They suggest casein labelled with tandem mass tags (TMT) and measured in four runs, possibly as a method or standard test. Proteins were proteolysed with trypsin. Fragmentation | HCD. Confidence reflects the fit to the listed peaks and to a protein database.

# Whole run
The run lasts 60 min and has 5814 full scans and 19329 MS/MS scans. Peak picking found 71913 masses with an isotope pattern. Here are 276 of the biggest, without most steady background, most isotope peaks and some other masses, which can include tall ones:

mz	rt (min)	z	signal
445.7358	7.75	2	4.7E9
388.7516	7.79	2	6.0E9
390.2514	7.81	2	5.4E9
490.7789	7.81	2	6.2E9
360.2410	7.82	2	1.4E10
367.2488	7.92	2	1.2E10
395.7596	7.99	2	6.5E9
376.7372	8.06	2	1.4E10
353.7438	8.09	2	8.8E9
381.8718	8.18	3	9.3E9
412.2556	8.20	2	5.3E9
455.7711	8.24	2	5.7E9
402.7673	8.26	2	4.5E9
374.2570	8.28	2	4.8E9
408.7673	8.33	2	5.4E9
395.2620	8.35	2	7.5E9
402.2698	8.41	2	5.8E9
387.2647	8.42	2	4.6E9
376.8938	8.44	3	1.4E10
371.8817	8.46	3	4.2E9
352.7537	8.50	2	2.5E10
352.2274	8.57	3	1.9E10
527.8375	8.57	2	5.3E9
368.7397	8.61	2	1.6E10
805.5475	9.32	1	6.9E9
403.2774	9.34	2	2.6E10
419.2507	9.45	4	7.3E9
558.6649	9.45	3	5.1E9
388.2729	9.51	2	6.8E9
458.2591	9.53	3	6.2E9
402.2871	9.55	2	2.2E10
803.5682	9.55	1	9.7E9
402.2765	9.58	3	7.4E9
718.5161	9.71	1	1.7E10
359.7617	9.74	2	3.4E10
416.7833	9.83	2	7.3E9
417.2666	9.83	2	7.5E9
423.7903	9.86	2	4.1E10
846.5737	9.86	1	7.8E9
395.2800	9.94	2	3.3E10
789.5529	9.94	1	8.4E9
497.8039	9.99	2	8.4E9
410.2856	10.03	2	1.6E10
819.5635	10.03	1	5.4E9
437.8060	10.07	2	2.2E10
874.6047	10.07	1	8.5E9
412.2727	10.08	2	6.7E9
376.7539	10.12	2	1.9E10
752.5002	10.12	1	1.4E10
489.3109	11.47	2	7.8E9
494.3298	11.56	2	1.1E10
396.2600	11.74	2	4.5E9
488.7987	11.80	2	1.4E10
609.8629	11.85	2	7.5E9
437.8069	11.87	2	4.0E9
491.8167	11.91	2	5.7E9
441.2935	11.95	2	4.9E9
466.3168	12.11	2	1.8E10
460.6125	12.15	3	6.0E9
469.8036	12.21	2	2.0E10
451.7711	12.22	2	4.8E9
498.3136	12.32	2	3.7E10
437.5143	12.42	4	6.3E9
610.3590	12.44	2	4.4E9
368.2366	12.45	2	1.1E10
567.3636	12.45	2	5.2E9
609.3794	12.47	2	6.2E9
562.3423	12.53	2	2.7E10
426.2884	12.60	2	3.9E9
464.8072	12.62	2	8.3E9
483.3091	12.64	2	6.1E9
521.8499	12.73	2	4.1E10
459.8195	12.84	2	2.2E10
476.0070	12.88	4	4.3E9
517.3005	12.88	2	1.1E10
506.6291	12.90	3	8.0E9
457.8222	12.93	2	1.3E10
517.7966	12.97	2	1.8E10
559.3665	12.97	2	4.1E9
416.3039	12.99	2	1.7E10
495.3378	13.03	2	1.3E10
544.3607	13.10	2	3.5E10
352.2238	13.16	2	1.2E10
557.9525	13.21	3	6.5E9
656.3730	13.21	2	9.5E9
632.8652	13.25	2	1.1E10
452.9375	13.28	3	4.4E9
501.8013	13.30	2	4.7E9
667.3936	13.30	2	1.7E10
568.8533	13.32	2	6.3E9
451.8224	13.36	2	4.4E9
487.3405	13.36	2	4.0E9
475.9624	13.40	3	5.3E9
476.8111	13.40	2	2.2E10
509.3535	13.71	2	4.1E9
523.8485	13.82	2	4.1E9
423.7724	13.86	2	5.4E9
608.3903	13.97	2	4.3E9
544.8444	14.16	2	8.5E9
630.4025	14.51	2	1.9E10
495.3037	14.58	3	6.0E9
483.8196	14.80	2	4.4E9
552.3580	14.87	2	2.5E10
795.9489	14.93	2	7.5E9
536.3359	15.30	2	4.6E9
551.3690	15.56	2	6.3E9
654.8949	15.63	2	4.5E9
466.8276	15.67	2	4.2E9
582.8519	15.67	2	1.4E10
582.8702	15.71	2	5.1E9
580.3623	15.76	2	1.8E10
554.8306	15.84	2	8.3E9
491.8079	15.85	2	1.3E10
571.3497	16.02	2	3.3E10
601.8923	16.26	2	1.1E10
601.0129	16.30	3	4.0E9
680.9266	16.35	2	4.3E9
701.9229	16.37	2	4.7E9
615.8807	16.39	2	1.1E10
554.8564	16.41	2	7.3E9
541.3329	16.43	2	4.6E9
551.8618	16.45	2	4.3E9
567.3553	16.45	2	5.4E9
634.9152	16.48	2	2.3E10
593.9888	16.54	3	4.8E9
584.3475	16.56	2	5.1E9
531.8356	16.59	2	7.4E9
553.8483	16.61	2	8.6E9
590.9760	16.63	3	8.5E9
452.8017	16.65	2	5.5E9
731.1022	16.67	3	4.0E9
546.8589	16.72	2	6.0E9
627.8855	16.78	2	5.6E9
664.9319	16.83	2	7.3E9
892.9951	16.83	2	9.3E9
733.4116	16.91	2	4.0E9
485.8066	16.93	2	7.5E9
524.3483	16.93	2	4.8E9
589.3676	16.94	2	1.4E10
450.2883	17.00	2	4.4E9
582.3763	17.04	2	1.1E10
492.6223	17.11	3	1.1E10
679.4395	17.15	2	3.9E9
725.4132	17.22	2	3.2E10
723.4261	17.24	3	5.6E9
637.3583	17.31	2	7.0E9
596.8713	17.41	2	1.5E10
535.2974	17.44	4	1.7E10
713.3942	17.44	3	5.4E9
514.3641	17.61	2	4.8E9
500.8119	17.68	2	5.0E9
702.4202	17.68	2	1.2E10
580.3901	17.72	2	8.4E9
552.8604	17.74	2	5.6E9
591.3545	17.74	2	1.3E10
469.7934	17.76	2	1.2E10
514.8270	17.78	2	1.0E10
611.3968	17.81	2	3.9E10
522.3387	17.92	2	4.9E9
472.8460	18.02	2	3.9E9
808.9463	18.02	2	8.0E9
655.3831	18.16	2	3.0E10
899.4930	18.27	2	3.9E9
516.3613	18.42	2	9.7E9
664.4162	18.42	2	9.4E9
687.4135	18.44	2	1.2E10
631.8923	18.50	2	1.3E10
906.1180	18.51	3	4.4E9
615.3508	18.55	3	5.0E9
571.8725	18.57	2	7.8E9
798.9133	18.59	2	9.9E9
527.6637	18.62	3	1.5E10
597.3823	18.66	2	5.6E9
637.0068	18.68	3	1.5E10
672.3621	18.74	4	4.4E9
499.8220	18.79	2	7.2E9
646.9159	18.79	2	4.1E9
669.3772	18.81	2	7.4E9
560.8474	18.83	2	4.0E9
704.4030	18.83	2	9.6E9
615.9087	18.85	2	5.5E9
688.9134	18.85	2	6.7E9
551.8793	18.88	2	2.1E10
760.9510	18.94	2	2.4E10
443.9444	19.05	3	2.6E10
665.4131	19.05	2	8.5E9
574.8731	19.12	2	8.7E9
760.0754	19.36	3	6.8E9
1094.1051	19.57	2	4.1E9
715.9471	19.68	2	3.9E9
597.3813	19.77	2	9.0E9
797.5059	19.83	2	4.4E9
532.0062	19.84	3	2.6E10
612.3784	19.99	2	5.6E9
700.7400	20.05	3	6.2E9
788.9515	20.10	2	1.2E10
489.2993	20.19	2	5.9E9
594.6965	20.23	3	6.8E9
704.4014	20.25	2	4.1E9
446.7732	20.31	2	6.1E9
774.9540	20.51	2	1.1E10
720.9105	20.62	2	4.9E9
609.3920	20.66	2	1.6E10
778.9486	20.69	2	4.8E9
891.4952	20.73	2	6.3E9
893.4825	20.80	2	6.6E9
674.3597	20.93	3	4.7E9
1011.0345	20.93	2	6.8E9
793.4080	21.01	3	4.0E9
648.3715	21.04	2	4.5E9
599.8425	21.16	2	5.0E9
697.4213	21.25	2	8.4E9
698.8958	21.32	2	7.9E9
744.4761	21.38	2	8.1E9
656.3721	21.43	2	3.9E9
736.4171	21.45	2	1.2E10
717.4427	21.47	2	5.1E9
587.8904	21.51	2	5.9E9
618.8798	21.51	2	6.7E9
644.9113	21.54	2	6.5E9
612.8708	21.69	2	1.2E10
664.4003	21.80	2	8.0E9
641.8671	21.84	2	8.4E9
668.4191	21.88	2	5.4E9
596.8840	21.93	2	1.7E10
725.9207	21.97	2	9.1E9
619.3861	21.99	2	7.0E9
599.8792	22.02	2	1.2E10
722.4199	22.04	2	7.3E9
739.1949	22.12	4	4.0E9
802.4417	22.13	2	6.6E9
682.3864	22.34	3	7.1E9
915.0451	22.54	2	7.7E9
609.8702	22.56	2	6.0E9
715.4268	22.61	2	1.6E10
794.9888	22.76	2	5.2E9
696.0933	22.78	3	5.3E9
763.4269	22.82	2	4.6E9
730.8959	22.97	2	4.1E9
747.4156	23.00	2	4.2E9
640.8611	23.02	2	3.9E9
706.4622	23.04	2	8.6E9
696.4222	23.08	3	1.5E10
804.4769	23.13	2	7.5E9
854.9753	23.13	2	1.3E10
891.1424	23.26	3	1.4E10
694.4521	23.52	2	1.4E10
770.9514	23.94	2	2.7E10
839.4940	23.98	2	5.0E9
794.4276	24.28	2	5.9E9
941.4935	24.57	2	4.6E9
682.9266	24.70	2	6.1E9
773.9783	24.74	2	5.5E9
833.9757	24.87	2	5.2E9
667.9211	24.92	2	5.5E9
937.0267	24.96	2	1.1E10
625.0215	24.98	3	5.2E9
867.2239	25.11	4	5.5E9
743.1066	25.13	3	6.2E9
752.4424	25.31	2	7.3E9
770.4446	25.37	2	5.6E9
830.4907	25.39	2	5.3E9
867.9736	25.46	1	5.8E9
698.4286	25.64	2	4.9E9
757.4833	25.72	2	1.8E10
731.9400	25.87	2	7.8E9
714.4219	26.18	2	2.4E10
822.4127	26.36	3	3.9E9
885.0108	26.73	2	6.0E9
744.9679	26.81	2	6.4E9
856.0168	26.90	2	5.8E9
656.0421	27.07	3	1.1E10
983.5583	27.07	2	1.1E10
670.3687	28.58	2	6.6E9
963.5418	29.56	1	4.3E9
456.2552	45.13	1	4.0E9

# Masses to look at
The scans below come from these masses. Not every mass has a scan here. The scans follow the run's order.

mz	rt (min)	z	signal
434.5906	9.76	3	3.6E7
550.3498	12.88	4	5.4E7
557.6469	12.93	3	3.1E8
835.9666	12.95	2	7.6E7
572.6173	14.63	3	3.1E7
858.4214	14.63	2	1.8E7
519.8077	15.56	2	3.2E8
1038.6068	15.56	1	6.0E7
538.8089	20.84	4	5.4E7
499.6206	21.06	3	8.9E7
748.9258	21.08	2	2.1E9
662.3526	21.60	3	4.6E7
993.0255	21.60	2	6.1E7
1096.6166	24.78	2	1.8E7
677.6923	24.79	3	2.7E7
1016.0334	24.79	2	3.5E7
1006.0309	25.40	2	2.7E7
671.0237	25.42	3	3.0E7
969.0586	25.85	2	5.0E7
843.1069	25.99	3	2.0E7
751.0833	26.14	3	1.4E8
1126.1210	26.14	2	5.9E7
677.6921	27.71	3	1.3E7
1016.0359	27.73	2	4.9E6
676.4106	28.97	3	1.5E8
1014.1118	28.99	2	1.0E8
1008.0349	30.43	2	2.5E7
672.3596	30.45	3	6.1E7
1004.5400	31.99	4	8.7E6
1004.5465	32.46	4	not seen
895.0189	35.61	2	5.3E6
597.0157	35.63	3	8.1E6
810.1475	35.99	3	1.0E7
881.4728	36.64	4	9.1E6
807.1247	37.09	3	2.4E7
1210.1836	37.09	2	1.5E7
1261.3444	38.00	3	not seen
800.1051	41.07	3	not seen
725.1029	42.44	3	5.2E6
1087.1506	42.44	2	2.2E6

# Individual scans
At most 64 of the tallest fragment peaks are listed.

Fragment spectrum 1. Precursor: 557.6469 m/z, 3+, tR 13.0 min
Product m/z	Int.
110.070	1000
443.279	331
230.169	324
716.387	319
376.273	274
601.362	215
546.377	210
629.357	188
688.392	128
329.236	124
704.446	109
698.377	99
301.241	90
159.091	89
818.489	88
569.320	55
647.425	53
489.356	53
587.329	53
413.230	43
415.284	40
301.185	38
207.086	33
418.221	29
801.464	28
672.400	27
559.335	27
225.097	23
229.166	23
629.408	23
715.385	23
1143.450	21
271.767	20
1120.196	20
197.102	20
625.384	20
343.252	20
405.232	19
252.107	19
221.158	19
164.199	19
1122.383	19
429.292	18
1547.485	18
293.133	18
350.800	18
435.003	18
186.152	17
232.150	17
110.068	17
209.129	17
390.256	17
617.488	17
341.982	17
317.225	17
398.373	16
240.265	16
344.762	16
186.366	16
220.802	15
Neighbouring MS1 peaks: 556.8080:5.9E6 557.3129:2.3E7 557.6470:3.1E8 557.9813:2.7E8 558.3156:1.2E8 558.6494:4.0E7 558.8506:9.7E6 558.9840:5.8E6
Candidate sequences:
1) (tmt)-VNWSHNGTGIK(tmt) | 99%
Annotation: imm. H (110.070), imm. W (159.091), internal-SH-CO (197.102), internal-SH-H2O (207.086), internal-SH (225.097), tag ion (230.169), internal-HN (252.107), a1 (301.241), b1 (329.236), y1 (376.273), a2 (415.284), b5-H2O²⁺ (418.221), b2 (443.279), y2 (489.356), y3 (546.377), a3 (601.362), b3 (629.357), y4-H2O (629.408), y4 (647.425), a4 (688.392), b4-H2O (698.377), y5 (704.446), b4 (716.387), y6-NH3 (801.464), y6 (818.489)

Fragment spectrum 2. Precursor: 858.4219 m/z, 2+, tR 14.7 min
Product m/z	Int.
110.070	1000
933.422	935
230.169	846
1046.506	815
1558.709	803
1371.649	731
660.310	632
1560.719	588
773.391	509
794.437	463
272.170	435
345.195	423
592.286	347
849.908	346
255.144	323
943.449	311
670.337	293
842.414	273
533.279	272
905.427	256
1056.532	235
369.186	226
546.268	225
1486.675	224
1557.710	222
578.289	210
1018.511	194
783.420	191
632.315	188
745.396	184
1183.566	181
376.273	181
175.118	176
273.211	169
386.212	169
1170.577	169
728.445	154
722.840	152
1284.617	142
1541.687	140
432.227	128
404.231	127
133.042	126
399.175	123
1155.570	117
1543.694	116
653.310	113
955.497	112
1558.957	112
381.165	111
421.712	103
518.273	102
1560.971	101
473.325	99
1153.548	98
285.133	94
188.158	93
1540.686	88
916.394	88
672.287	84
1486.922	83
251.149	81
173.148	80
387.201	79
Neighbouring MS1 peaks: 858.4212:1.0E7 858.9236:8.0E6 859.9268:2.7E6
Candidate sequences:
1) (tmt)-DSNNLC(cam)LHFNPR | 99%
Annotation: imm. H (110.070), imm. C(cam) (133.042), y1 (175.118), tag ion (230.169), internal-LH (251.149), y2-NH3 (255.144), y2 (272.170), internal-HF (285.133), b1 (345.195), y3-NH3 (369.186), y3 (386.212), internal-LC(cam)L (387.201), internal-HFN (399.175), a2 (404.231), b2 (432.227), a3 (518.273), y4 (533.279), b3 (546.268), b8²⁺ (592.286), a4 (632.315), y5-NH3 (653.310), b4 (660.310), y5 (670.337), b10²⁺ (722.840), a5 (745.396), b5 (773.391), y6 (783.420), parent-NH3²⁺ (849.908), a6 (905.427), b6-NH3 (916.394), b6 (933.422), y7 (943.449), a7 (1018.511), b7 (1046.506), y8 (1056.532), y9-NH3 (1153.548), a8 (1155.570), y9 (1170.577), b8 (1183.566), y10 (1284.617), y11 (1371.649)

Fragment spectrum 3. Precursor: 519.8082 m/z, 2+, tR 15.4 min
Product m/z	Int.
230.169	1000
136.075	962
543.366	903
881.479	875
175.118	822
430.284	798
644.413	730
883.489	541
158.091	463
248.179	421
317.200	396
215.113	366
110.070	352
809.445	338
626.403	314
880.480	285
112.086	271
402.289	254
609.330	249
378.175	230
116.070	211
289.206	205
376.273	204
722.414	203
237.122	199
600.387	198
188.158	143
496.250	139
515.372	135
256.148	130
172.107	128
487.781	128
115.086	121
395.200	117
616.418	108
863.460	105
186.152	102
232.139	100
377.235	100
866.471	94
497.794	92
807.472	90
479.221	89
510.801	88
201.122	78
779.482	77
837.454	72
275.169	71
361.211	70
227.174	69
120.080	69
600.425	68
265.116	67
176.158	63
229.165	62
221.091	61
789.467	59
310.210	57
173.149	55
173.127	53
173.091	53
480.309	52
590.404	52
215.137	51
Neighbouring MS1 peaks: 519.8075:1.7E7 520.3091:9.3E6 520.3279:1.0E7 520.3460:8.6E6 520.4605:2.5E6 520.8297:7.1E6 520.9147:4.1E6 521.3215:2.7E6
Candidate sequences:
1) (tmt)-SLLTYGR | 99%
Annotation: imm. R-NH3 (112.086), imm. Y (136.075), y1-NH3 (158.091), y1 (175.118), y2-NH3 (215.113), internal-LT (215.137), internal-YG (221.091), internal-LL (227.174), tag ion (230.169), y2 (232.139), internal-TY-CO (237.122), internal-TY (265.116), a1 (289.206), b1 (317.200), y3-NH3 (378.175), y3 (395.200), a2 (402.289), b2 (430.284), y4-NH3 (479.221), y4 (496.250), parent-H2O²⁺ (510.801), a3 (515.372), b3 (543.366), y5 (609.330), a4 (616.418), b4-H2O (626.403), b4 (644.413), y6 (722.414), a5 (779.482), b5-H2O (789.467), b5 (807.472)

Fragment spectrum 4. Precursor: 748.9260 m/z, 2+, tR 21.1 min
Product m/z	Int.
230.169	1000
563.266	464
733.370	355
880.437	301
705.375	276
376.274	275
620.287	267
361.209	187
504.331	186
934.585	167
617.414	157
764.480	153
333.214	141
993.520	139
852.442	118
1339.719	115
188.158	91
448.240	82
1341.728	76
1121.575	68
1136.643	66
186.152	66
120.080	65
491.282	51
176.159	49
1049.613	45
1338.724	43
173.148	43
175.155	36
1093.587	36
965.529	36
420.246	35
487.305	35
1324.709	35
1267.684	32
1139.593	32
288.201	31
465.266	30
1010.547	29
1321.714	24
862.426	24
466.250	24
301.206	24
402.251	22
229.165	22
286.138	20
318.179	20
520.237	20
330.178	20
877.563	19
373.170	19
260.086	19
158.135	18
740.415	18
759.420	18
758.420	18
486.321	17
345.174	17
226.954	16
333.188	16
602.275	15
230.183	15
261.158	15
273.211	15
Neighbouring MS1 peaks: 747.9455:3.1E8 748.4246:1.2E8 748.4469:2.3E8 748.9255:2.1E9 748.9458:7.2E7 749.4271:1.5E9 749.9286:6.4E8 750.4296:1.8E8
Candidate sequences:
1) (tmt)-MSDGLFLQK(tmt) | 99%
Annotation: imm. F (120.080), tag ion (230.169), internal-SDG (260.086), internal-LF (261.158), internal-DGL (286.138), internal-GLF (318.179), a1 (333.214), b1 (361.209), internal-SDGL (373.170), y1 (376.274), a2 (420.246), b2 (448.240), y2-H2O (486.321), y2-NH3 (487.305), y2 (504.331), b3 (563.266), b4-H2O (602.275), y3 (617.414), b4 (620.287), a5 (705.375), b5 (733.370), parent-NH3²⁺ (740.415), y4 (764.480), a6 (852.442), b6-H2O (862.426), y5 (877.563), b6 (880.437), y6 (934.585), a7 (965.529), b7 (993.520), y7 (1049.613), a8 (1093.587), b8 (1121.575), y8 (1136.643)

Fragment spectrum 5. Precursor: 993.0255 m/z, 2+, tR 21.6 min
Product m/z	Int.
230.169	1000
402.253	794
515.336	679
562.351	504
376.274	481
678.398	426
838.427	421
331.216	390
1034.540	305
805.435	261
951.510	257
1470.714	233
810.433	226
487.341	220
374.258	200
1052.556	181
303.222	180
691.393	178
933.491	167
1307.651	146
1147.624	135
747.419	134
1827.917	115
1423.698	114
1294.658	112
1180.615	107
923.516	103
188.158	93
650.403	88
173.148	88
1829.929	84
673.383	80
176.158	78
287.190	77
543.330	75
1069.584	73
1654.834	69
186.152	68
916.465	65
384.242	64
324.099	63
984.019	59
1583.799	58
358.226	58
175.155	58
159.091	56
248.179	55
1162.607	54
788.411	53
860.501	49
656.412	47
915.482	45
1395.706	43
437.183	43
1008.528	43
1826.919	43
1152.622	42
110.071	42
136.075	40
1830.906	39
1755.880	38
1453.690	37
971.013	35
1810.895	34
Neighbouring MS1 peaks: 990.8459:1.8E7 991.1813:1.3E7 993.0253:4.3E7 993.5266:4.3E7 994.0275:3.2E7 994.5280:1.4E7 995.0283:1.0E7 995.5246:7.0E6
Candidate sequences:
1) (tmt)-TAIYC(cam)LTQNEWK(tmt) | 99%
Annotation: imm. Y (136.075), imm. W (159.091), tag ion (230.169), a1 (303.222), internal-YC(cam) (324.099), b1 (331.216), a2 (374.258), y1 (376.274), b2-H2O (384.242), b2 (402.253), internal-IYC(cam) (437.183), a3 (487.341), b3 (515.336), y2 (562.351), a4 (650.403), y3-H2O (673.383), b4 (678.398), y3 (691.393), y4-NH3 (788.411), y4 (805.435), a5 (810.433), b5 (838.427), y5-H2O (915.482), y5-NH3 (916.465), a6 (923.516), y5 (933.491), b6 (951.510), parent-H2O²⁺ (984.019), y6 (1034.540), b7 (1052.556), y7 (1147.624), a8 (1152.622), b8-H2O (1162.607), b8 (1180.615), b9 (1294.658), y8 (1307.651), a10 (1395.706), b10 (1423.698), y9-NH3 (1453.690), y9 (1470.714), y10 (1583.799), y11 (1654.834)

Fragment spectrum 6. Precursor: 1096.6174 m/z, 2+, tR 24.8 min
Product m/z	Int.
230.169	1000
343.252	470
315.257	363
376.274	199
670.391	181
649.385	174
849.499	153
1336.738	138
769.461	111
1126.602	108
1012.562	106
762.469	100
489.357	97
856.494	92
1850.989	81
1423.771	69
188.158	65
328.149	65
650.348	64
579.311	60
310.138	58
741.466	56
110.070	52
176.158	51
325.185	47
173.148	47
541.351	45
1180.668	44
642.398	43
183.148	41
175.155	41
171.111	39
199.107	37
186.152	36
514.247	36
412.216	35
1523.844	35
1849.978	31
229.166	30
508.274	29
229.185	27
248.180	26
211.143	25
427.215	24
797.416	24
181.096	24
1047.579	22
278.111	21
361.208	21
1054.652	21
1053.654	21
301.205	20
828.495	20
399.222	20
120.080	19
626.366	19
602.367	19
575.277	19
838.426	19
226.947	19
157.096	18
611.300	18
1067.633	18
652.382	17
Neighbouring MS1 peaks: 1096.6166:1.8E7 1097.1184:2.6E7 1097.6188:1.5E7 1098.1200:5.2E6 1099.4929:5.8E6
Candidate sequences:
1) (tmt)-LPTEVSPINYSLC(cam)LK(tmt) | 99%
Annotation: internal-PT-CO (171.111), internal-PT-H2O (181.096), internal-PI-CO (183.148), internal-PT (199.107), internal-PI (211.143), tag ion (230.169), internal-NY (278.111), internal-PTE-H2O (310.138), a1 (315.257), internal-PIN (325.185), internal-PTE (328.149), b1 (343.252), y1 (376.274), internal-SPIN (412.216), internal-PTEV (427.215), y2 (489.357), internal-PTEVS (514.247), b3 (541.351), internal-PINYS (575.277), internal-PTEVSP (611.300), a4 (642.398), y3 (649.385), b4-H2O (652.382), b4 (670.391), a5 (741.466), y4 (762.469), b5 (769.461), a6 (828.495), y5 (849.499), b6 (856.494), y6 (1012.562), y7 (1126.602), b9 (1180.668), y9 (1336.738), y10 (1423.771), y14 (1849.978)

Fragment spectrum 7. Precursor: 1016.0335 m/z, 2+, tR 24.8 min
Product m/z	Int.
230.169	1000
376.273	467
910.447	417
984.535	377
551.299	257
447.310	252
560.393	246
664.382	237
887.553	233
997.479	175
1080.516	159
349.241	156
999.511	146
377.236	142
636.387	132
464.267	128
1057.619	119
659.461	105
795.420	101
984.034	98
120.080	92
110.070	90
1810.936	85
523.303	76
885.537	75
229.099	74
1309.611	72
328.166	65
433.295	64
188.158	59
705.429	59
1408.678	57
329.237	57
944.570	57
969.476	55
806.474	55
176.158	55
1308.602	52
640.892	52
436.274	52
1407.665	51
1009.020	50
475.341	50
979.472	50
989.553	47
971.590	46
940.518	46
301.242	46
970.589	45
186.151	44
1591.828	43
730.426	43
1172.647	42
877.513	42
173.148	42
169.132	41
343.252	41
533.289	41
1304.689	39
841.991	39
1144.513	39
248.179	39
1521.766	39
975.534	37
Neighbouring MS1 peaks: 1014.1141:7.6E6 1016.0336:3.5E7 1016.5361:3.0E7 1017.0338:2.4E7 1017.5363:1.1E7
Candidate sequences:
1) (tmt)-FSSLMDSM(ox)PMVLAK(tmt) | 99%
Annotation: imm. F (120.080), internal-PM (229.099), tag ion (230.169), internal-PMV (328.166), a1 (349.241), y1 (376.273), b1 (377.236), a2 (436.274), y2 (447.310), b2 (464.267), a3 (523.303), b3-H2O (533.289), b3 (551.299), y3 (560.393), a4 (636.387), y4 (659.461), b4 (664.382), b5 (795.420), y6 (887.553), b6 (910.447), y7-CH4SO (970.589), y7-CH4SO 13C (971.590), b7-H2O (979.472), parent-CH4SO²⁺ (984.034), b7 (997.479), y8-CH4SO (1057.619), b8-CH4SO (1080.516), b8 (1144.513), y9-CH4SO (1172.647), b10-CH4SO (1308.602), b10-CH4SO 13C (1309.611)

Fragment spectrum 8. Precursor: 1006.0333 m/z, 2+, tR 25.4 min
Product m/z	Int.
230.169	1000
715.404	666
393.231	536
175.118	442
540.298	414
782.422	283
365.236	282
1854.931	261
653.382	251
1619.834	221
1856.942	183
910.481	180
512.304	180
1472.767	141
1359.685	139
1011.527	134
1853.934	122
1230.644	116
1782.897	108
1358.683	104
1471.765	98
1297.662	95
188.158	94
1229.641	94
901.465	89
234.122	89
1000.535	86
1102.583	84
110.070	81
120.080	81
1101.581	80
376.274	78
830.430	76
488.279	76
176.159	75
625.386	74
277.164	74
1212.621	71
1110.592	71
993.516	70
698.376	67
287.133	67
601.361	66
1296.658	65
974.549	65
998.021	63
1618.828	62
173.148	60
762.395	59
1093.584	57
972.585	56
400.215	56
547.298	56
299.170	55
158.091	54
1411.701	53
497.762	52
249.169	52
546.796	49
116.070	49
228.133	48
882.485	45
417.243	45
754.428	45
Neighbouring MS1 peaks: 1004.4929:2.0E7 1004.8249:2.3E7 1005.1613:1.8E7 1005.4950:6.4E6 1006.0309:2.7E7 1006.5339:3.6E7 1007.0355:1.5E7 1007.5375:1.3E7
Candidate sequences:
1) (tmt)-YFLEQTVADNLALER | 99%
Annotation: imm. F (120.080), y1-NH3 (158.091), y1 (175.118), internal-NL (228.133), tag ion (230.169), y2-NH3 (287.133), internal-NLA (299.170), a1 (365.236), b1 (393.231), y3-NH3 (400.215), y3 (417.243), y4 (488.279), a2 (512.304), b2 (540.298), y5 (601.361), a3 (625.386), b3 (653.382), y6-NH3 (698.376), y6 (715.404), a4 (754.428), b4 (782.422), y7 (830.430), a5 (882.485), y8 (901.465), b5 (910.481), b6-H2O (993.516), y9 (1000.535), b6 (1011.527), y10 (1101.581), y10 13C (1102.583), b7 (1110.592), y11-NH3 (1212.621), y11 (1229.641), y11 13C (1230.644), b9 (1296.658), b9 13C (1297.662), y12 (1358.683), y12 13C (1359.685), y13 (1471.765), y13 13C (1472.767), y14 (1618.828)

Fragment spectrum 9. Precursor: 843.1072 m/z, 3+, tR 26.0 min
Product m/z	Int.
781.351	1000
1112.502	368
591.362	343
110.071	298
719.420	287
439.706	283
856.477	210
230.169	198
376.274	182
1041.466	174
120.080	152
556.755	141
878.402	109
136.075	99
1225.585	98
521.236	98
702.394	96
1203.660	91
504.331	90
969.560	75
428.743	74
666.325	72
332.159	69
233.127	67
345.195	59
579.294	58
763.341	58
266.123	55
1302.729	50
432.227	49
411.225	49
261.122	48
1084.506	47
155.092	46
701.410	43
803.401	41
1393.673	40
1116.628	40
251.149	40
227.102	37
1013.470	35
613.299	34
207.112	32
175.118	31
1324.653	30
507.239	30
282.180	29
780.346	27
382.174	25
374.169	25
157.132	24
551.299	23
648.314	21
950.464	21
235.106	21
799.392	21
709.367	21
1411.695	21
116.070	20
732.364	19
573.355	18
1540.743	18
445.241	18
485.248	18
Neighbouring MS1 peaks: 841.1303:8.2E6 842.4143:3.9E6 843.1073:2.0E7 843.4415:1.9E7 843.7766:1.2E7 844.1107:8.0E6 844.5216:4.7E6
Candidate sequences:
1) (tmt)-DSFSDPYAIVSFLHQSQK(tmt) | 99%
Annotation: imm. H (110.071), imm. F (120.080), imm. Y (136.075), internal-SF-CO (207.112), tag ion (230.169), internal-PY-CO (233.127), internal-SF (235.106), internal-LH (251.149), internal-PY (261.122), internal-HQ (266.123), internal-PYA (332.159), b1 (345.195), y1 (376.274), y5²⁺ (428.743), b2 (432.227), internal-PYAI (445.241), internal-SFLH (485.248), y2 (504.331), a3 (551.299), y3-H2O (573.355), b3 (579.294), y3 (591.362), b4-H2O (648.314), b4 (666.325), y4-H2O (701.410), y4-NH3 (702.394), y4 (719.420), b5-H2O (763.341), b5 (781.351), y5 (856.477), b6 (878.402), y6 (969.560), a7 (1013.470), b7 (1041.466), a8 (1084.506), b8 (1112.502), y7 (1116.628), y8 (1203.660), b9 (1225.585), y9 (1302.729), b10 (1324.653), b11-H2O (1393.673), b11 (1411.695), b12-H2O (1540.743)

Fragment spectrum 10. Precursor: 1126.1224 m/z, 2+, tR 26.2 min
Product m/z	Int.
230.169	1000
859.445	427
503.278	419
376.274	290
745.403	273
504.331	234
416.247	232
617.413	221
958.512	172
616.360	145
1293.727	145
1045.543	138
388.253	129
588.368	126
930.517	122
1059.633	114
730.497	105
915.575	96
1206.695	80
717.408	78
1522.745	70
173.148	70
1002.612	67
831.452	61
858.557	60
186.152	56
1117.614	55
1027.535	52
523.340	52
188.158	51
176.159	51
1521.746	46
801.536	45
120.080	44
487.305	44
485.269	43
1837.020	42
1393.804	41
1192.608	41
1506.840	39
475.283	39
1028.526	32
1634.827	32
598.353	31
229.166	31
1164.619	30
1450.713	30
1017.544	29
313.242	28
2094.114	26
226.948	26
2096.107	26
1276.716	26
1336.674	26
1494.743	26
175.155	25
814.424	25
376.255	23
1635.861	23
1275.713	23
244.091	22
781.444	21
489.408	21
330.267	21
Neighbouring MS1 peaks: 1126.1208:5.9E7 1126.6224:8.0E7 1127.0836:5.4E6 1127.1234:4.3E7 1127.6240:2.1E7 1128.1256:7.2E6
Candidate sequences:
1) (tmt)-WSIENVSFGSGGALLQK(tmt) | 99%
Annotation: imm. F (120.080), tag ion (230.169), internal-EN (244.091), y1 (376.274), a1 (388.253), b1 (416.247), a2 (475.283), b2-H2O (485.269), y2-NH3 (487.305), b2 (503.278), y2 (504.331), a3 (588.368), b3-H2O (598.353), b3 (616.360), y3 (617.413), a4 (717.408), y4 (730.497), b4 (745.403), y5 (801.536), a5 (831.452), y6 (858.557), b5 (859.445), y7 (915.575), a6 (930.517), b6 (958.512), y8 (1002.612), a7 (1017.544), b7-H2O (1027.535), b7-NH3 (1028.526), b7 (1045.543), y9 (1059.633), parent-NH3²⁺ (1117.614), a8 (1164.619), b8 (1192.608), y10 (1206.695), y11-H2O (1275.713), y11-H2O 13C (1276.716), y11 (1293.727), b10 (1336.674), b12 (1450.713), y13 (1506.840), b13 (1521.746), b13 13C (1522.745), b14 (1634.827)

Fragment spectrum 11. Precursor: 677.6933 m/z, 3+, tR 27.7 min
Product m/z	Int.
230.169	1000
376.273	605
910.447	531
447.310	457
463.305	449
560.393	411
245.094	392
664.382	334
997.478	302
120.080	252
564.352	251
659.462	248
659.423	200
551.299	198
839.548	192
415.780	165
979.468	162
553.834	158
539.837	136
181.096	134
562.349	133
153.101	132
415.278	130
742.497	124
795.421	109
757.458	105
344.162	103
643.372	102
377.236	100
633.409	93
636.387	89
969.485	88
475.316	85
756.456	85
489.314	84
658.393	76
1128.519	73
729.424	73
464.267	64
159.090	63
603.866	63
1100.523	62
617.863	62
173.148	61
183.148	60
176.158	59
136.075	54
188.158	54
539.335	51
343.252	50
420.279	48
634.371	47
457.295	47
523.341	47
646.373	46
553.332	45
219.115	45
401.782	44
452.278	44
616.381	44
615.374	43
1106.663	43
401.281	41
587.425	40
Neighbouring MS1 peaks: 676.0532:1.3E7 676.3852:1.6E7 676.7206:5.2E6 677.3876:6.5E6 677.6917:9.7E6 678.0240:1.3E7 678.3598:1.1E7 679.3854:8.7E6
Same neutral mass as scan 7, in a different charge state, but 3 min later. A modification may sit on another residue here, which would move the fragments between the two sites. The peaks in common include that scan's b4, b5, b6, b7, y1, y2, y3 and y4.
Candidate sequences:
1) (tmt)-FSSLMDSMPM(ox)VLAK(tmt) | 98%
Annotation: imm. F (120.080), tag ion (230.169), internal-PM(ox) (245.094), internal-PM(ox)V (344.162), y1 (376.273), b1 (377.236), y6-CH4SO²⁺ (420.279), y2 (447.310), y6²⁺ (452.278), b2 (464.267), b3 (551.299), y3 (560.393), a4 (636.387), b4-H2O (646.373), y4 (659.462), b4 (664.382), y5-CH4SO (742.497), b5 (795.421), y6-CH4SO (839.548), b6 (910.447), a7 (969.485), b7-H2O (979.468), b7 (997.478), a8 (1100.523), b8 (1128.519)

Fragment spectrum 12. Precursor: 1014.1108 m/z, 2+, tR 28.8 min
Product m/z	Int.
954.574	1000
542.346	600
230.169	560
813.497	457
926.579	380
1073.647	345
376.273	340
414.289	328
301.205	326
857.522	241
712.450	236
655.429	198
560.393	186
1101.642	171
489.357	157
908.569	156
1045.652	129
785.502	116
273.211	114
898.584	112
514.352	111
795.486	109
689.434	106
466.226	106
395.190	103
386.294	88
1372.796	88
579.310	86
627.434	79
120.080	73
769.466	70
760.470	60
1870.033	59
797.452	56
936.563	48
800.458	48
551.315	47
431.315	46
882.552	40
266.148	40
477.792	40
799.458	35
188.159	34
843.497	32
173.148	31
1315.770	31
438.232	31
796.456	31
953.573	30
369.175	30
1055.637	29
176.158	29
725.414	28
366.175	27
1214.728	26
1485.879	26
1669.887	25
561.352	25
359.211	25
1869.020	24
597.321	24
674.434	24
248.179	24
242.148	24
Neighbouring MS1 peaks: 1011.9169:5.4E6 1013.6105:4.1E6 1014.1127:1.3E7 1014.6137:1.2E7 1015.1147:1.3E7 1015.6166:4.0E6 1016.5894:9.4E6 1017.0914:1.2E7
Candidate sequences:
1) (tmt)-ALQLGTLFPPAEALK(tmt) | 99%
Annotation: imm. F (120.080), tag ion (230.169), internal-LQ (242.148), internal-PPA (266.148), a1 (273.211), b1 (301.205), internal-PAEA (369.175), y1 (376.273), a2 (386.294), internal-PPAE (395.190), b2 (414.289), internal-PPAEA (466.226), y7²⁺ (477.792), y2 (489.357), a3 (514.352), b3 (542.346), y3 (560.393), internal-PPAEAL (579.310), a4 (627.434), b4 (655.429), y4 (689.434), b5 (712.450), y5 (760.470), a6 (785.502), b6-H2O (795.486), b6 (813.497), y6 (857.522), a7 (898.584), b7-H2O (908.569), b7 (926.579), y7-H2O (936.563), y7 (954.574), a8 (1045.652), b8-H2O (1055.637), b8 (1073.647), y8 (1101.642), y9 (1214.728), y10 (1315.770), y11 (1372.796), y12 (1485.879)

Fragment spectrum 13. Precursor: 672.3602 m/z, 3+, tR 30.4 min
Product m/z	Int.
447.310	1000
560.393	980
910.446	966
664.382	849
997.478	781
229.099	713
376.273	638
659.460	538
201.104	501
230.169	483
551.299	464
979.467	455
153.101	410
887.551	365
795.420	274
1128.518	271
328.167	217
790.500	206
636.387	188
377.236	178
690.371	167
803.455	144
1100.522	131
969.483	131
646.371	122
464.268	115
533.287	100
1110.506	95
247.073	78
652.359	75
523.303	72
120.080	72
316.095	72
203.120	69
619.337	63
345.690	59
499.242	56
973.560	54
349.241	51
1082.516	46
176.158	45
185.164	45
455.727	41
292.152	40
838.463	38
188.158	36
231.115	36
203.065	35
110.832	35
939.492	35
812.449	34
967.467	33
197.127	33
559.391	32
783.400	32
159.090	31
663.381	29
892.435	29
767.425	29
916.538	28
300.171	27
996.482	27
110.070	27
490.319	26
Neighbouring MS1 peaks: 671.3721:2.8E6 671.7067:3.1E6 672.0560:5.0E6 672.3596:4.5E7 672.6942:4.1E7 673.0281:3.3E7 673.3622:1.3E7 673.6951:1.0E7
Against scan 7, this peptide measures about 15.99 Da lighter. Shared peaks include scan 7's b5, b6, b7, y1, y2, y3, y4 and y6. Moved by the same mass: that scan's b8 to 1128.518.
Candidate sequences:
1) (tmt)-FSSLMDSMPMVLAK(tmt) | 99%
Annotation: imm. F (120.080), internal-MP-CO (201.104), internal-DS (203.065), internal-MV-CO (203.120), internal-MP (229.099), tag ion (230.169), internal-MV (231.115), internal-MD (247.073), internal-PMV (328.167), a1 (349.241), y1 (376.273), b1 (377.236), y2 (447.310), b2 (464.268), a3 (523.303), b3-H2O (533.287), b3 (551.299), y3 (560.393), a4 (636.387), b4-H2O (646.371), y4 (659.460), b4 (664.382), a5 (767.425), y5 (790.500), b5 (795.420), y6 (887.551), b6-H2O (892.435), b6 (910.446), a7 (969.483), b7-H2O (979.467), b7 (997.478), a8 (1100.522), b8-H2O (1110.506), b8 (1128.518)

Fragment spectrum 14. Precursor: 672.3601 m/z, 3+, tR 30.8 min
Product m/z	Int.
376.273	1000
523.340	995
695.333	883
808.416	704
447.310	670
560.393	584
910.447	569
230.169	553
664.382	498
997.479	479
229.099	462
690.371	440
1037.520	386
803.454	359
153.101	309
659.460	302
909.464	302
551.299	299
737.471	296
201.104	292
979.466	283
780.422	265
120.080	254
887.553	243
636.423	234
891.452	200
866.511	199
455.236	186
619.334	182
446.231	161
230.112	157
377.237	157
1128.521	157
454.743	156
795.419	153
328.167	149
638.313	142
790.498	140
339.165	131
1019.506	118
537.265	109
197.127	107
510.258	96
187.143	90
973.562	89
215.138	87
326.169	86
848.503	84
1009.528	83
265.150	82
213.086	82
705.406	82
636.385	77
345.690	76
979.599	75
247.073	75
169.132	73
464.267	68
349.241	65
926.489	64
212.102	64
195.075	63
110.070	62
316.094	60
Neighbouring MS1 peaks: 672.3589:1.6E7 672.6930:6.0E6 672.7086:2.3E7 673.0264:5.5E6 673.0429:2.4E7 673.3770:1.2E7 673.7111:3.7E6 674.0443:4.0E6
Same precursor as scan 13 and at about the same time. Recurring here: scan 13's b7, b8, y1, y2, y3, y4, y5 and y6.
Candidate sequences:
1) (tmt)-FSSLMDSMPMVLAK(tmt) | 99%
Annotation: imm. F (120.080), tag ion (230.169), internal-PMV (328.167), a1 (349.241), y1 (376.273), b1 (377.237), y2 (447.310), b2 (464.267), b3 (551.299), y3 (560.393), a4 (636.385), y4 (659.460), b4 (664.382), y5 (790.498), b5 (795.419), y6 (887.553), b6 (910.447), b7-H2O (979.466), b7 (997.479), b8 (1128.521)

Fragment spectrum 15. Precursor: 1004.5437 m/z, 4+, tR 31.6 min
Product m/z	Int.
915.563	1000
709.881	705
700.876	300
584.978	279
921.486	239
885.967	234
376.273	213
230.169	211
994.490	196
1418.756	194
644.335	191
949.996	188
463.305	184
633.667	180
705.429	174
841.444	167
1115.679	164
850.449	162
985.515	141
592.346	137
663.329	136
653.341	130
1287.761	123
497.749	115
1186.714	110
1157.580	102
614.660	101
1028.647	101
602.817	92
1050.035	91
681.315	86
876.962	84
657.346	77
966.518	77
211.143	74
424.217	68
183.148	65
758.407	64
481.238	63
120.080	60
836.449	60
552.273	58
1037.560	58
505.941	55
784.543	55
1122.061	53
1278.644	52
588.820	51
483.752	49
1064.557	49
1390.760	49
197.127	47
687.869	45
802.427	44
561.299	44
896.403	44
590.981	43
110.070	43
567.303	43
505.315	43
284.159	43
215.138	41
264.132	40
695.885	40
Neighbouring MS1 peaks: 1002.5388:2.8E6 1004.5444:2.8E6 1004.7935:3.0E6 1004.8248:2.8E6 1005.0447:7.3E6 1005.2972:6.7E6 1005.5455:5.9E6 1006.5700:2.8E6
Candidate sequences:
1) (tmt)-SSVC(cam)PPHPLTLPPSAAGAESGALTSLTASIPLLESK(tmt) | 99%
Annotation: imm. H (110.070), internal-PL-CO (183.148), internal-LT-H2O (197.127), internal-PL (211.143), internal-LT (215.138), tag ion (230.169), y1 (376.273), internal-PPSAA (424.217), y2 (463.305), internal-PPSAAG (481.238), b7²⁺ (497.749), y3 (592.346), b9²⁺ (602.817), b10-H2O²⁺ (644.335), b10²⁺ (653.341), b4 (663.329), b11-H2O²⁺ (700.876), y4 (705.429), b11²⁺ (709.881), b12²⁺ (758.407), b14-H2O²⁺ (841.444), b14²⁺ (850.449), b15-H2O²⁺ (876.962), b15²⁺ (885.967), y6 (915.563), b16²⁺ (921.486), b17²⁺ (949.996), b18²⁺ (985.515), b7 (994.490), y7 (1028.647), b19²⁺ (1050.035), y8 (1115.679), b21²⁺ (1122.061), b22²⁺ (1157.580), y9 (1186.714), y10 (1287.761), a11 (1390.760), b11 (1418.756)

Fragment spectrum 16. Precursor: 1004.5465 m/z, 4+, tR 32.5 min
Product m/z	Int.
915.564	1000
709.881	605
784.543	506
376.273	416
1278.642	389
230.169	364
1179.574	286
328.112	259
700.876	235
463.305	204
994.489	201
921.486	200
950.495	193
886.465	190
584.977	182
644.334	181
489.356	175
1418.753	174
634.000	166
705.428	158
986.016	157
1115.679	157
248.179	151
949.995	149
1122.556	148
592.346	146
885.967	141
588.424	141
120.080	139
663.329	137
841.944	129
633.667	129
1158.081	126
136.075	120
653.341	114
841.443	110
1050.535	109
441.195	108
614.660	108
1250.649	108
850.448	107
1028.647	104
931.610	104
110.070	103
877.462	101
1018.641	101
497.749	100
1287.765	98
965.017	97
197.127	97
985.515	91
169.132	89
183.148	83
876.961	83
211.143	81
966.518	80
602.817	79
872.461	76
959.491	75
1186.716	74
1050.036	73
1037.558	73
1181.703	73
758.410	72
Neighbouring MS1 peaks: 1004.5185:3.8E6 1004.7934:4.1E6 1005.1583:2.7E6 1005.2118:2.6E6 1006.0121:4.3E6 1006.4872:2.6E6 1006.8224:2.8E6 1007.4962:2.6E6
The same precursor as scan 15. Recurring here: that scan's y2, y3, y4, y6, y7, y8, y9 and y10.
Candidate sequences:
1) (tmt)-SSVC(cam)PPHPLTLPPSAAGAESGALTSLTASIPLLESK(tmt) | 99%
Annotation: imm. H (110.070), internal-PL-CO (183.148), internal-PL (211.143), tag ion (230.169), y1 (376.273), y2 (463.305), b7²⁺ (497.749), y3 (592.346), b9²⁺ (602.817), b10-H2O²⁺ (644.334), b10²⁺ (653.341), b4 (663.329), b11-H2O²⁺ (700.876), y4 (705.428), b11²⁺ (709.881), b12²⁺ (758.410), b14-H2O²⁺ (841.443), b14-H2O²⁺ 13C (841.944), b14²⁺ (850.448), b15-H2O²⁺ (876.961), b15-H2O²⁺ 13C (877.462), b15²⁺ (885.967), b15²⁺ 13C (886.465), y6 (915.564), b16²⁺ (921.486), b17²⁺ (949.995), b17²⁺ 13C (950.495), b18²⁺ (985.515), b18²⁺ 13C (986.016), b7 (994.489), y7 (1028.647), b19²⁺ (1050.036), b19²⁺ 13C (1050.535), y8 (1115.679), y9 (1186.716), y10 (1287.765), b11 (1418.753)

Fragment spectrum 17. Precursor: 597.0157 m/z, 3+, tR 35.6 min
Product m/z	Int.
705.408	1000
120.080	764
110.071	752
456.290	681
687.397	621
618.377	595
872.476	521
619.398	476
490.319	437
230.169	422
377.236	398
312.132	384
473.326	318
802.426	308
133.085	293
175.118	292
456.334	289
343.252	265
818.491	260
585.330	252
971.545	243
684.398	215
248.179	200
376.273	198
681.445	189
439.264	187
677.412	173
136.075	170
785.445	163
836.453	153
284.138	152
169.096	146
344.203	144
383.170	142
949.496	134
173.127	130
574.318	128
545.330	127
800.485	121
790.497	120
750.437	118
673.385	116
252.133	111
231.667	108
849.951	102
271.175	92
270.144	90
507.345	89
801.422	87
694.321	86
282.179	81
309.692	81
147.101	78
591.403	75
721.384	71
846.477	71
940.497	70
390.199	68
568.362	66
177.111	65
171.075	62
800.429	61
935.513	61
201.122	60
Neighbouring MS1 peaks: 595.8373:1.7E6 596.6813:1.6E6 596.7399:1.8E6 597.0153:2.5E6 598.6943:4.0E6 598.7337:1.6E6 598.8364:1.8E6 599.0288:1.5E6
Candidate sequences:
1) (tmt)-FIQSIVSTVEPALR | 99%
Annotation: imm. F (120.080), internal-PA (169.096), internal-SI-CO (173.127), y1 (175.118), internal-SI (201.122), tag ion (230.169), y2-NH3 (271.175), internal-PAL (282.179), b1 (377.236), y4-NH3 (439.264), y4 (456.290), b2 (490.319), y5 (585.330), b3 (618.377), a4 (677.412), y6 (684.398), b4-H2O (687.397), b4 (705.408), y7 (785.445), a5 (790.497), b5-H2O (800.485), b5 (818.491), y8 (872.476), y9 (971.545)

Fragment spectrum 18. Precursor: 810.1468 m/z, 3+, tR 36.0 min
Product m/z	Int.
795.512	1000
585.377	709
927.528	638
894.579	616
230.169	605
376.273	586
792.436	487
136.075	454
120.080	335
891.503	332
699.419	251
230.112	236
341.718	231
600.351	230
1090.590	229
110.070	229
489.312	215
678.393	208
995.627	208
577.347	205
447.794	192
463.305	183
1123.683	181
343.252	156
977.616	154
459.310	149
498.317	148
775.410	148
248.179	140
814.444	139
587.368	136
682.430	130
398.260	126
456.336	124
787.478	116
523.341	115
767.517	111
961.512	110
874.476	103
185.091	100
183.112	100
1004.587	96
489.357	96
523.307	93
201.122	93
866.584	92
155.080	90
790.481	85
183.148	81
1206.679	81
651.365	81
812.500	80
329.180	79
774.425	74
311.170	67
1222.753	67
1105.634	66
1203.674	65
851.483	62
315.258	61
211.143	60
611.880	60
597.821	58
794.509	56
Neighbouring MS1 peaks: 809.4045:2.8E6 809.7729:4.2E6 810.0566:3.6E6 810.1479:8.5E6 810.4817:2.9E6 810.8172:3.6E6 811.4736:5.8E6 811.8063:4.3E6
Candidate sequences:
1) (tmt)-LLEPLVTQVTTLVNTNSK(tmt) | 55%
2) (tmt)-LLEPLVTQVTTLVNTSNK(tmt) | 40%
More than one peptide fits the precursor and some of the fragments.
Annotation under the best match: internal-VT-H2O (183.112), internal-PL-CO (183.148), internal-VT (201.122), internal-PL (211.143), internal-TQ (230.112), tag ion (230.169), internal-VTQ-H2O (311.170), a1 (315.258), internal-VTQ (329.180), b1 (343.252), y1 (376.273), b2 (456.336), y2 (463.305), y3 (577.347), b3 (585.377), y4 (678.393), b4 (682.430), a5 (767.517), y5-H2O (774.425), y5-NH3 (775.410), y5 (792.436), b5 (795.512), a6 (866.584), y6-NH3 (874.476), y6 (891.503), b6 (894.579), b7-H2O (977.616), b7 (995.627), y7 (1004.587), y8 (1105.634), b8 (1123.683), y9 (1206.679), b9 (1222.753)

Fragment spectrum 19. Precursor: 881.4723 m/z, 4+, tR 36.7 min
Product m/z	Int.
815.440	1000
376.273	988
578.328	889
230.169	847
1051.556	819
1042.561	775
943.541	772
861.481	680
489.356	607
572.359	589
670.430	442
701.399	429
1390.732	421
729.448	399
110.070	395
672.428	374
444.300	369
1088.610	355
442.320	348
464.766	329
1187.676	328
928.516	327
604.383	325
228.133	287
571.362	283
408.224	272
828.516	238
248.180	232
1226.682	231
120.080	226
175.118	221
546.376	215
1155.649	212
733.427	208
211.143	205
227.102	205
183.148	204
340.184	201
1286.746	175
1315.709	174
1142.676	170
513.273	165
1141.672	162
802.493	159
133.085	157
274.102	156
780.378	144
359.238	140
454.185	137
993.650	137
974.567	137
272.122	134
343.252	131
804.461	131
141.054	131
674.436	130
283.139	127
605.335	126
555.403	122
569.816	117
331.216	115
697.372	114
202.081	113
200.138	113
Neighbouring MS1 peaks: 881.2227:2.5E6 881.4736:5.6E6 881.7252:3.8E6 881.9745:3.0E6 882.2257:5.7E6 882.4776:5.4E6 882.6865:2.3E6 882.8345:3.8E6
Candidate sequences:
1) (tmt)-TIQENLNLALNSASAIGC(cam)HVVNIGAEDLK(tmt) | 99%
Annotation: imm. H (110.070), internal-NL-CO (200.138), internal-NS (202.081), internal-NL (228.133), tag ion (230.169), b1 (331.216), y1 (376.273), b2 (444.300), internal-GC(cam)HV (454.185), y2 (489.356), b3 (572.359), y3 (604.383), b4 (701.399), y4 (733.427), y5 (804.461), b5 (815.440), y6 (861.481), b6 (928.516), y7 (974.567), b7 (1042.561), y8 (1088.610), b8 (1155.649), y9 (1187.676), b9 (1226.682), y10 (1286.746)

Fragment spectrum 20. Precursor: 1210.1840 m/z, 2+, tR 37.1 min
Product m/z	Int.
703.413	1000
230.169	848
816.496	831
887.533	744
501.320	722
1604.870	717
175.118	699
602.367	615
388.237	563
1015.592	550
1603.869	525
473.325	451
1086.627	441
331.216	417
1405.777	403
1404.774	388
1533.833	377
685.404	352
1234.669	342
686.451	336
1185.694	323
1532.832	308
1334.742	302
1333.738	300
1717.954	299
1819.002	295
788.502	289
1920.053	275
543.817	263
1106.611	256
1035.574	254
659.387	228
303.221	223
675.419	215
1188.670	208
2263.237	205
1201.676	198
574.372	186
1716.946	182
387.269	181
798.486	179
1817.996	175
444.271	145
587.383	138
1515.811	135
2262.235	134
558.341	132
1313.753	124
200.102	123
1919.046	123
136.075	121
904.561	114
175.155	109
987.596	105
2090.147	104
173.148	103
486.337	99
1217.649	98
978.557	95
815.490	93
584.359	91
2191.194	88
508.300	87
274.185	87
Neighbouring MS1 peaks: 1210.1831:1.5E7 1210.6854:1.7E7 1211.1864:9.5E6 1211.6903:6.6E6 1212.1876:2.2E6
Candidate sequences:
1) (tmt)-TGLTTLAQAVQAGYEVTVLVR | 99%
Annotation: imm. Y (136.075), y1 (175.118), internal-AQ (200.102), tag ion (230.169), y2 (274.185), a1 (303.221), b1 (331.216), y3 (387.269), b2 (388.237), a3 (473.325), y4 (486.337), b3 (501.320), a4 (574.372), b4-H2O (584.359), y5 (587.383), b4 (602.367), a5 (675.419), b5-H2O (685.404), y6 (686.451), b5 (703.413), a6 (788.502), b6-H2O (798.486), y7 (815.490), b6 (816.496), b7 (887.533), y8 (978.557), a8 (987.596), b8 (1015.592), y9 (1035.574), b9 (1086.627), y10 (1106.611), b10 (1185.694), parent-NH3²⁺ (1201.676), y11-NH3 (1217.649), y11 (1234.669), b11 (1313.753), y12 (1333.738), y12 13C (1334.742), y13 (1404.774), y13 13C (1405.777), y14-NH3 (1515.811), y14 (1532.832), y14 13C (1533.833), y15 (1603.869), b14 (1604.870), y16 (1716.946), y16 13C (1717.954), y17 (1817.996), y17 13C (1819.002), y18 (1919.046), y18 13C (1920.053)

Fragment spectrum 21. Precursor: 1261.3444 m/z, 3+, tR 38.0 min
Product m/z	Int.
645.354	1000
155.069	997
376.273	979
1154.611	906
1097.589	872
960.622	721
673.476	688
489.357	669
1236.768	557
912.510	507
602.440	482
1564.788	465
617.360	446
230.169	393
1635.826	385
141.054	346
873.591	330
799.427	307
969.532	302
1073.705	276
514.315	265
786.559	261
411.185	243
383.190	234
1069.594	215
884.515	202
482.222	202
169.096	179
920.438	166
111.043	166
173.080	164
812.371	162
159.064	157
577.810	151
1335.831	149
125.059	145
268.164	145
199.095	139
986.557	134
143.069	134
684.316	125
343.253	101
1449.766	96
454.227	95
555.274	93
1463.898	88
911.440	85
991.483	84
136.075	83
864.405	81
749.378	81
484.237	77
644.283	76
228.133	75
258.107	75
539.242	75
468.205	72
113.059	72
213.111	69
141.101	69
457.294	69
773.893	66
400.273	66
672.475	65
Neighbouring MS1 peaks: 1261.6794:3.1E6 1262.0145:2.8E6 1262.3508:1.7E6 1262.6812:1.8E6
Candidate sequences:
1) (tmt)-LGGGMPGLGQGPPTDAPAVDTAEQVYISSLALLK(tmt) | 99%
Annotation: imm. Y (136.075), internal-AP-CO (141.101), internal-AP (169.096), internal-QV (228.133), tag ion (230.169), internal-EQ (258.107), internal-PGL (268.164), b1 (343.253), y1 (376.273), internal-PAVD (383.190), b2 (400.273), internal-PPTD (411.185), b3 (457.294), internal-PPTDA (482.222), internal-PAVDT (484.237), y2 (489.357), b4 (514.315), internal-PAVDTA (555.274), y3 (602.440), a5 (617.360), b5 (645.354), y4 (673.476), y5 (786.559), b7 (799.427), y6 (873.591), a8 (884.515), b8 (912.510), y7 (960.622), b9 (969.532), a10 (1069.594), y8 (1073.705), b10 (1097.589), b11 (1154.611), y9 (1236.768), y10 (1335.831), b14 (1449.766), y11 (1463.898), b15 (1564.788), b16 (1635.826)

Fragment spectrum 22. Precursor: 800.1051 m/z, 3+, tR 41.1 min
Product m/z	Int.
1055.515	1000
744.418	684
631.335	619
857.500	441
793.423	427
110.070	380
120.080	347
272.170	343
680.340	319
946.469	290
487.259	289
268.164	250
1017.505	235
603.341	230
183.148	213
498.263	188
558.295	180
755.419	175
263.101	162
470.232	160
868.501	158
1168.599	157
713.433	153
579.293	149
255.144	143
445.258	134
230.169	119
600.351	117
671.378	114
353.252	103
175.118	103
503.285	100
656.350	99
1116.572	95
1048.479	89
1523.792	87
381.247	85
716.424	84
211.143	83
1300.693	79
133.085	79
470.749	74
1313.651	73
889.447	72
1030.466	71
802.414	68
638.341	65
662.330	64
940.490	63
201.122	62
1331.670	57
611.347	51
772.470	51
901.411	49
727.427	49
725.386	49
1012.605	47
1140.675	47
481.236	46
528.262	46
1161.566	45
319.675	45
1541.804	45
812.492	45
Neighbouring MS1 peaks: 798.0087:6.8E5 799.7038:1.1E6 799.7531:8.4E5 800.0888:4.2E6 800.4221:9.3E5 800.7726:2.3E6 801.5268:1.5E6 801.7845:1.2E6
Candidate sequences: not identified

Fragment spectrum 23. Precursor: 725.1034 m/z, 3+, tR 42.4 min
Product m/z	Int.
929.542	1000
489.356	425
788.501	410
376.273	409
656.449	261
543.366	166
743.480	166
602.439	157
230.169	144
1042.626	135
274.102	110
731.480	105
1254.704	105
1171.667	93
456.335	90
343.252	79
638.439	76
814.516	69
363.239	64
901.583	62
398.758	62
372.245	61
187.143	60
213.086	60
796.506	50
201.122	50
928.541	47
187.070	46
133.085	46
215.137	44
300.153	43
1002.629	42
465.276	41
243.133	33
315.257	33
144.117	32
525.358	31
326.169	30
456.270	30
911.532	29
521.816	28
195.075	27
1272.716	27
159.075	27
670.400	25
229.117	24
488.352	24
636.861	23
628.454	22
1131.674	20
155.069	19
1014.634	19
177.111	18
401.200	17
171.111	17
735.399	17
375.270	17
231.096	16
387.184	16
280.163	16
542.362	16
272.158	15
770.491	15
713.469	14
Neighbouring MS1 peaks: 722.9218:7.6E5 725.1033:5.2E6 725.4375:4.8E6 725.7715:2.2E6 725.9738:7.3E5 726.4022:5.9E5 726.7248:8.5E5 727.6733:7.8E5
Candidate sequences:
1) (tmt)-ILSISADIETIGEILK(tmt) | 99%
Annotation: internal-SA (159.075), internal-IG (171.111), internal-AD (187.070), internal-TI-CO (187.143), internal-LS (201.122), internal-ET-H2O (213.086), internal-TI (215.137), internal-DI (229.117), tag ion (230.169), internal-ET (231.096), internal-IE (243.133), internal-ISA (272.158), internal-SAD (274.102), internal-ADI (300.153), a1 (315.257), b1 (343.252), y1 (376.273), internal-ISAD (387.184), internal-ETIG (401.200), b2 (456.335), y2 (489.356), b3-H2O (525.358), b3 (543.366), y3 (602.439), a4 (628.454), b4-H2O (638.439), b4 (656.449), y4-H2O (713.469), y4 (731.480), b5 (743.480), y5-H2O (770.491), y5 (788.501), b6-H2O (796.506), b6 (814.516), y6 (901.583), b7-H2O (911.532), b7 (929.542), y7 (1002.629), a8 (1014.634), b8 (1042.626), y8 (1131.674), b9 (1171.667), b10-H2O (1254.704), b10 (1272.716)

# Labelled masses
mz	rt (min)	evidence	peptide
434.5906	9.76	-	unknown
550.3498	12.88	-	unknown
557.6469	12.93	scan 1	(tmt)-VNWSHNGTGIK(tmt)
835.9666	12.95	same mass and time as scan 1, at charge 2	(tmt)-VNWSHNGTGIK(tmt)
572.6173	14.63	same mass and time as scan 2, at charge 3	(tmt)-DSNNLC(cam)LHFNPR
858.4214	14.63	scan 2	(tmt)-DSNNLC(cam)LHFNPR
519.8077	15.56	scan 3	(tmt)-SLLTYGR
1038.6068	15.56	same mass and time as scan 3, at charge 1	(tmt)-SLLTYGR
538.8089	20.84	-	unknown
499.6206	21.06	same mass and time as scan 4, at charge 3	(tmt)-MSDGLFLQK(tmt)
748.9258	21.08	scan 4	(tmt)-MSDGLFLQK(tmt)
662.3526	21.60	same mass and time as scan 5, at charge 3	(tmt)-TAIYC(cam)LTQNEWK(tmt)
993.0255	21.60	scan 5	(tmt)-TAIYC(cam)LTQNEWK(tmt)
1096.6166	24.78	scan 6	(tmt)-LPTEVSPINYSLC(cam)LK(tmt)
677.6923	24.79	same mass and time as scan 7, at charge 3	(tmt)-FSSLMDSM(ox)PMVLAK(tmt)
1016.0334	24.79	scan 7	(tmt)-FSSLMDSM(ox)PMVLAK(tmt)
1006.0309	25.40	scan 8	(tmt)-YFLEQTVADNLALER
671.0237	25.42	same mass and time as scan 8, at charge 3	(tmt)-YFLEQTVADNLALER
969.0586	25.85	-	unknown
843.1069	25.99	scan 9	(tmt)-DSFSDPYAIVSFLHQSQK(tmt)
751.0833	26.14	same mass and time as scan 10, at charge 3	(tmt)-WSIENVSFGSGGALLQK(tmt)
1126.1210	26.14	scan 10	(tmt)-WSIENVSFGSGGALLQK(tmt)
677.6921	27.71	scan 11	(tmt)-FSSLMDSMPM(ox)VLAK(tmt)
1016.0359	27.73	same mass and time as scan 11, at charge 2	(tmt)-FSSLMDSMPM(ox)VLAK(tmt)
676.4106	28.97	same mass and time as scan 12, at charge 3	(tmt)-ALQLGTLFPPAEALK(tmt)
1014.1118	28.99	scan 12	(tmt)-ALQLGTLFPPAEALK(tmt)
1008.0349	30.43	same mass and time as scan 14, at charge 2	(tmt)-FSSLMDSMPMVLAK(tmt)
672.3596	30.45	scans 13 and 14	(tmt)-FSSLMDSMPMVLAK(tmt)
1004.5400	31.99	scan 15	(tmt)-SSVC(cam)PPHPLTLPPSAAGAESGALTSLTASIPLLESK(tmt)
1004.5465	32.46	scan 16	(tmt)-SSVC(cam)PPHPLTLPPSAAGAESGALTSLTASIPLLESK(tmt)
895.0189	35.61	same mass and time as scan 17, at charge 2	(tmt)-FIQSIVSTVEPALR
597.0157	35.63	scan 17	(tmt)-FIQSIVSTVEPALR
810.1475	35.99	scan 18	(tmt)-LLEPLVTQVTTLVNTNSK(tmt) (uncertain)
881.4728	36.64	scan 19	(tmt)-TIQENLNLALNSASAIGC(cam)HVVNIGAEDLK(tmt)
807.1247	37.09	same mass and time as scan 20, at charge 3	(tmt)-TGLTTLAQAVQAGYEVTVLVR
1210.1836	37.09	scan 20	(tmt)-TGLTTLAQAVQAGYEVTVLVR
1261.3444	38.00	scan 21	(tmt)-LGGGMPGLGQGPPTDAPAVDTAEQVYISSLALLK(tmt)
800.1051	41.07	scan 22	unknown
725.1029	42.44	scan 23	(tmt)-ILSISADIETIGEILK(tmt)
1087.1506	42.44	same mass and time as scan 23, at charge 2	(tmt)-ILSISADIETIGEILK(tmt)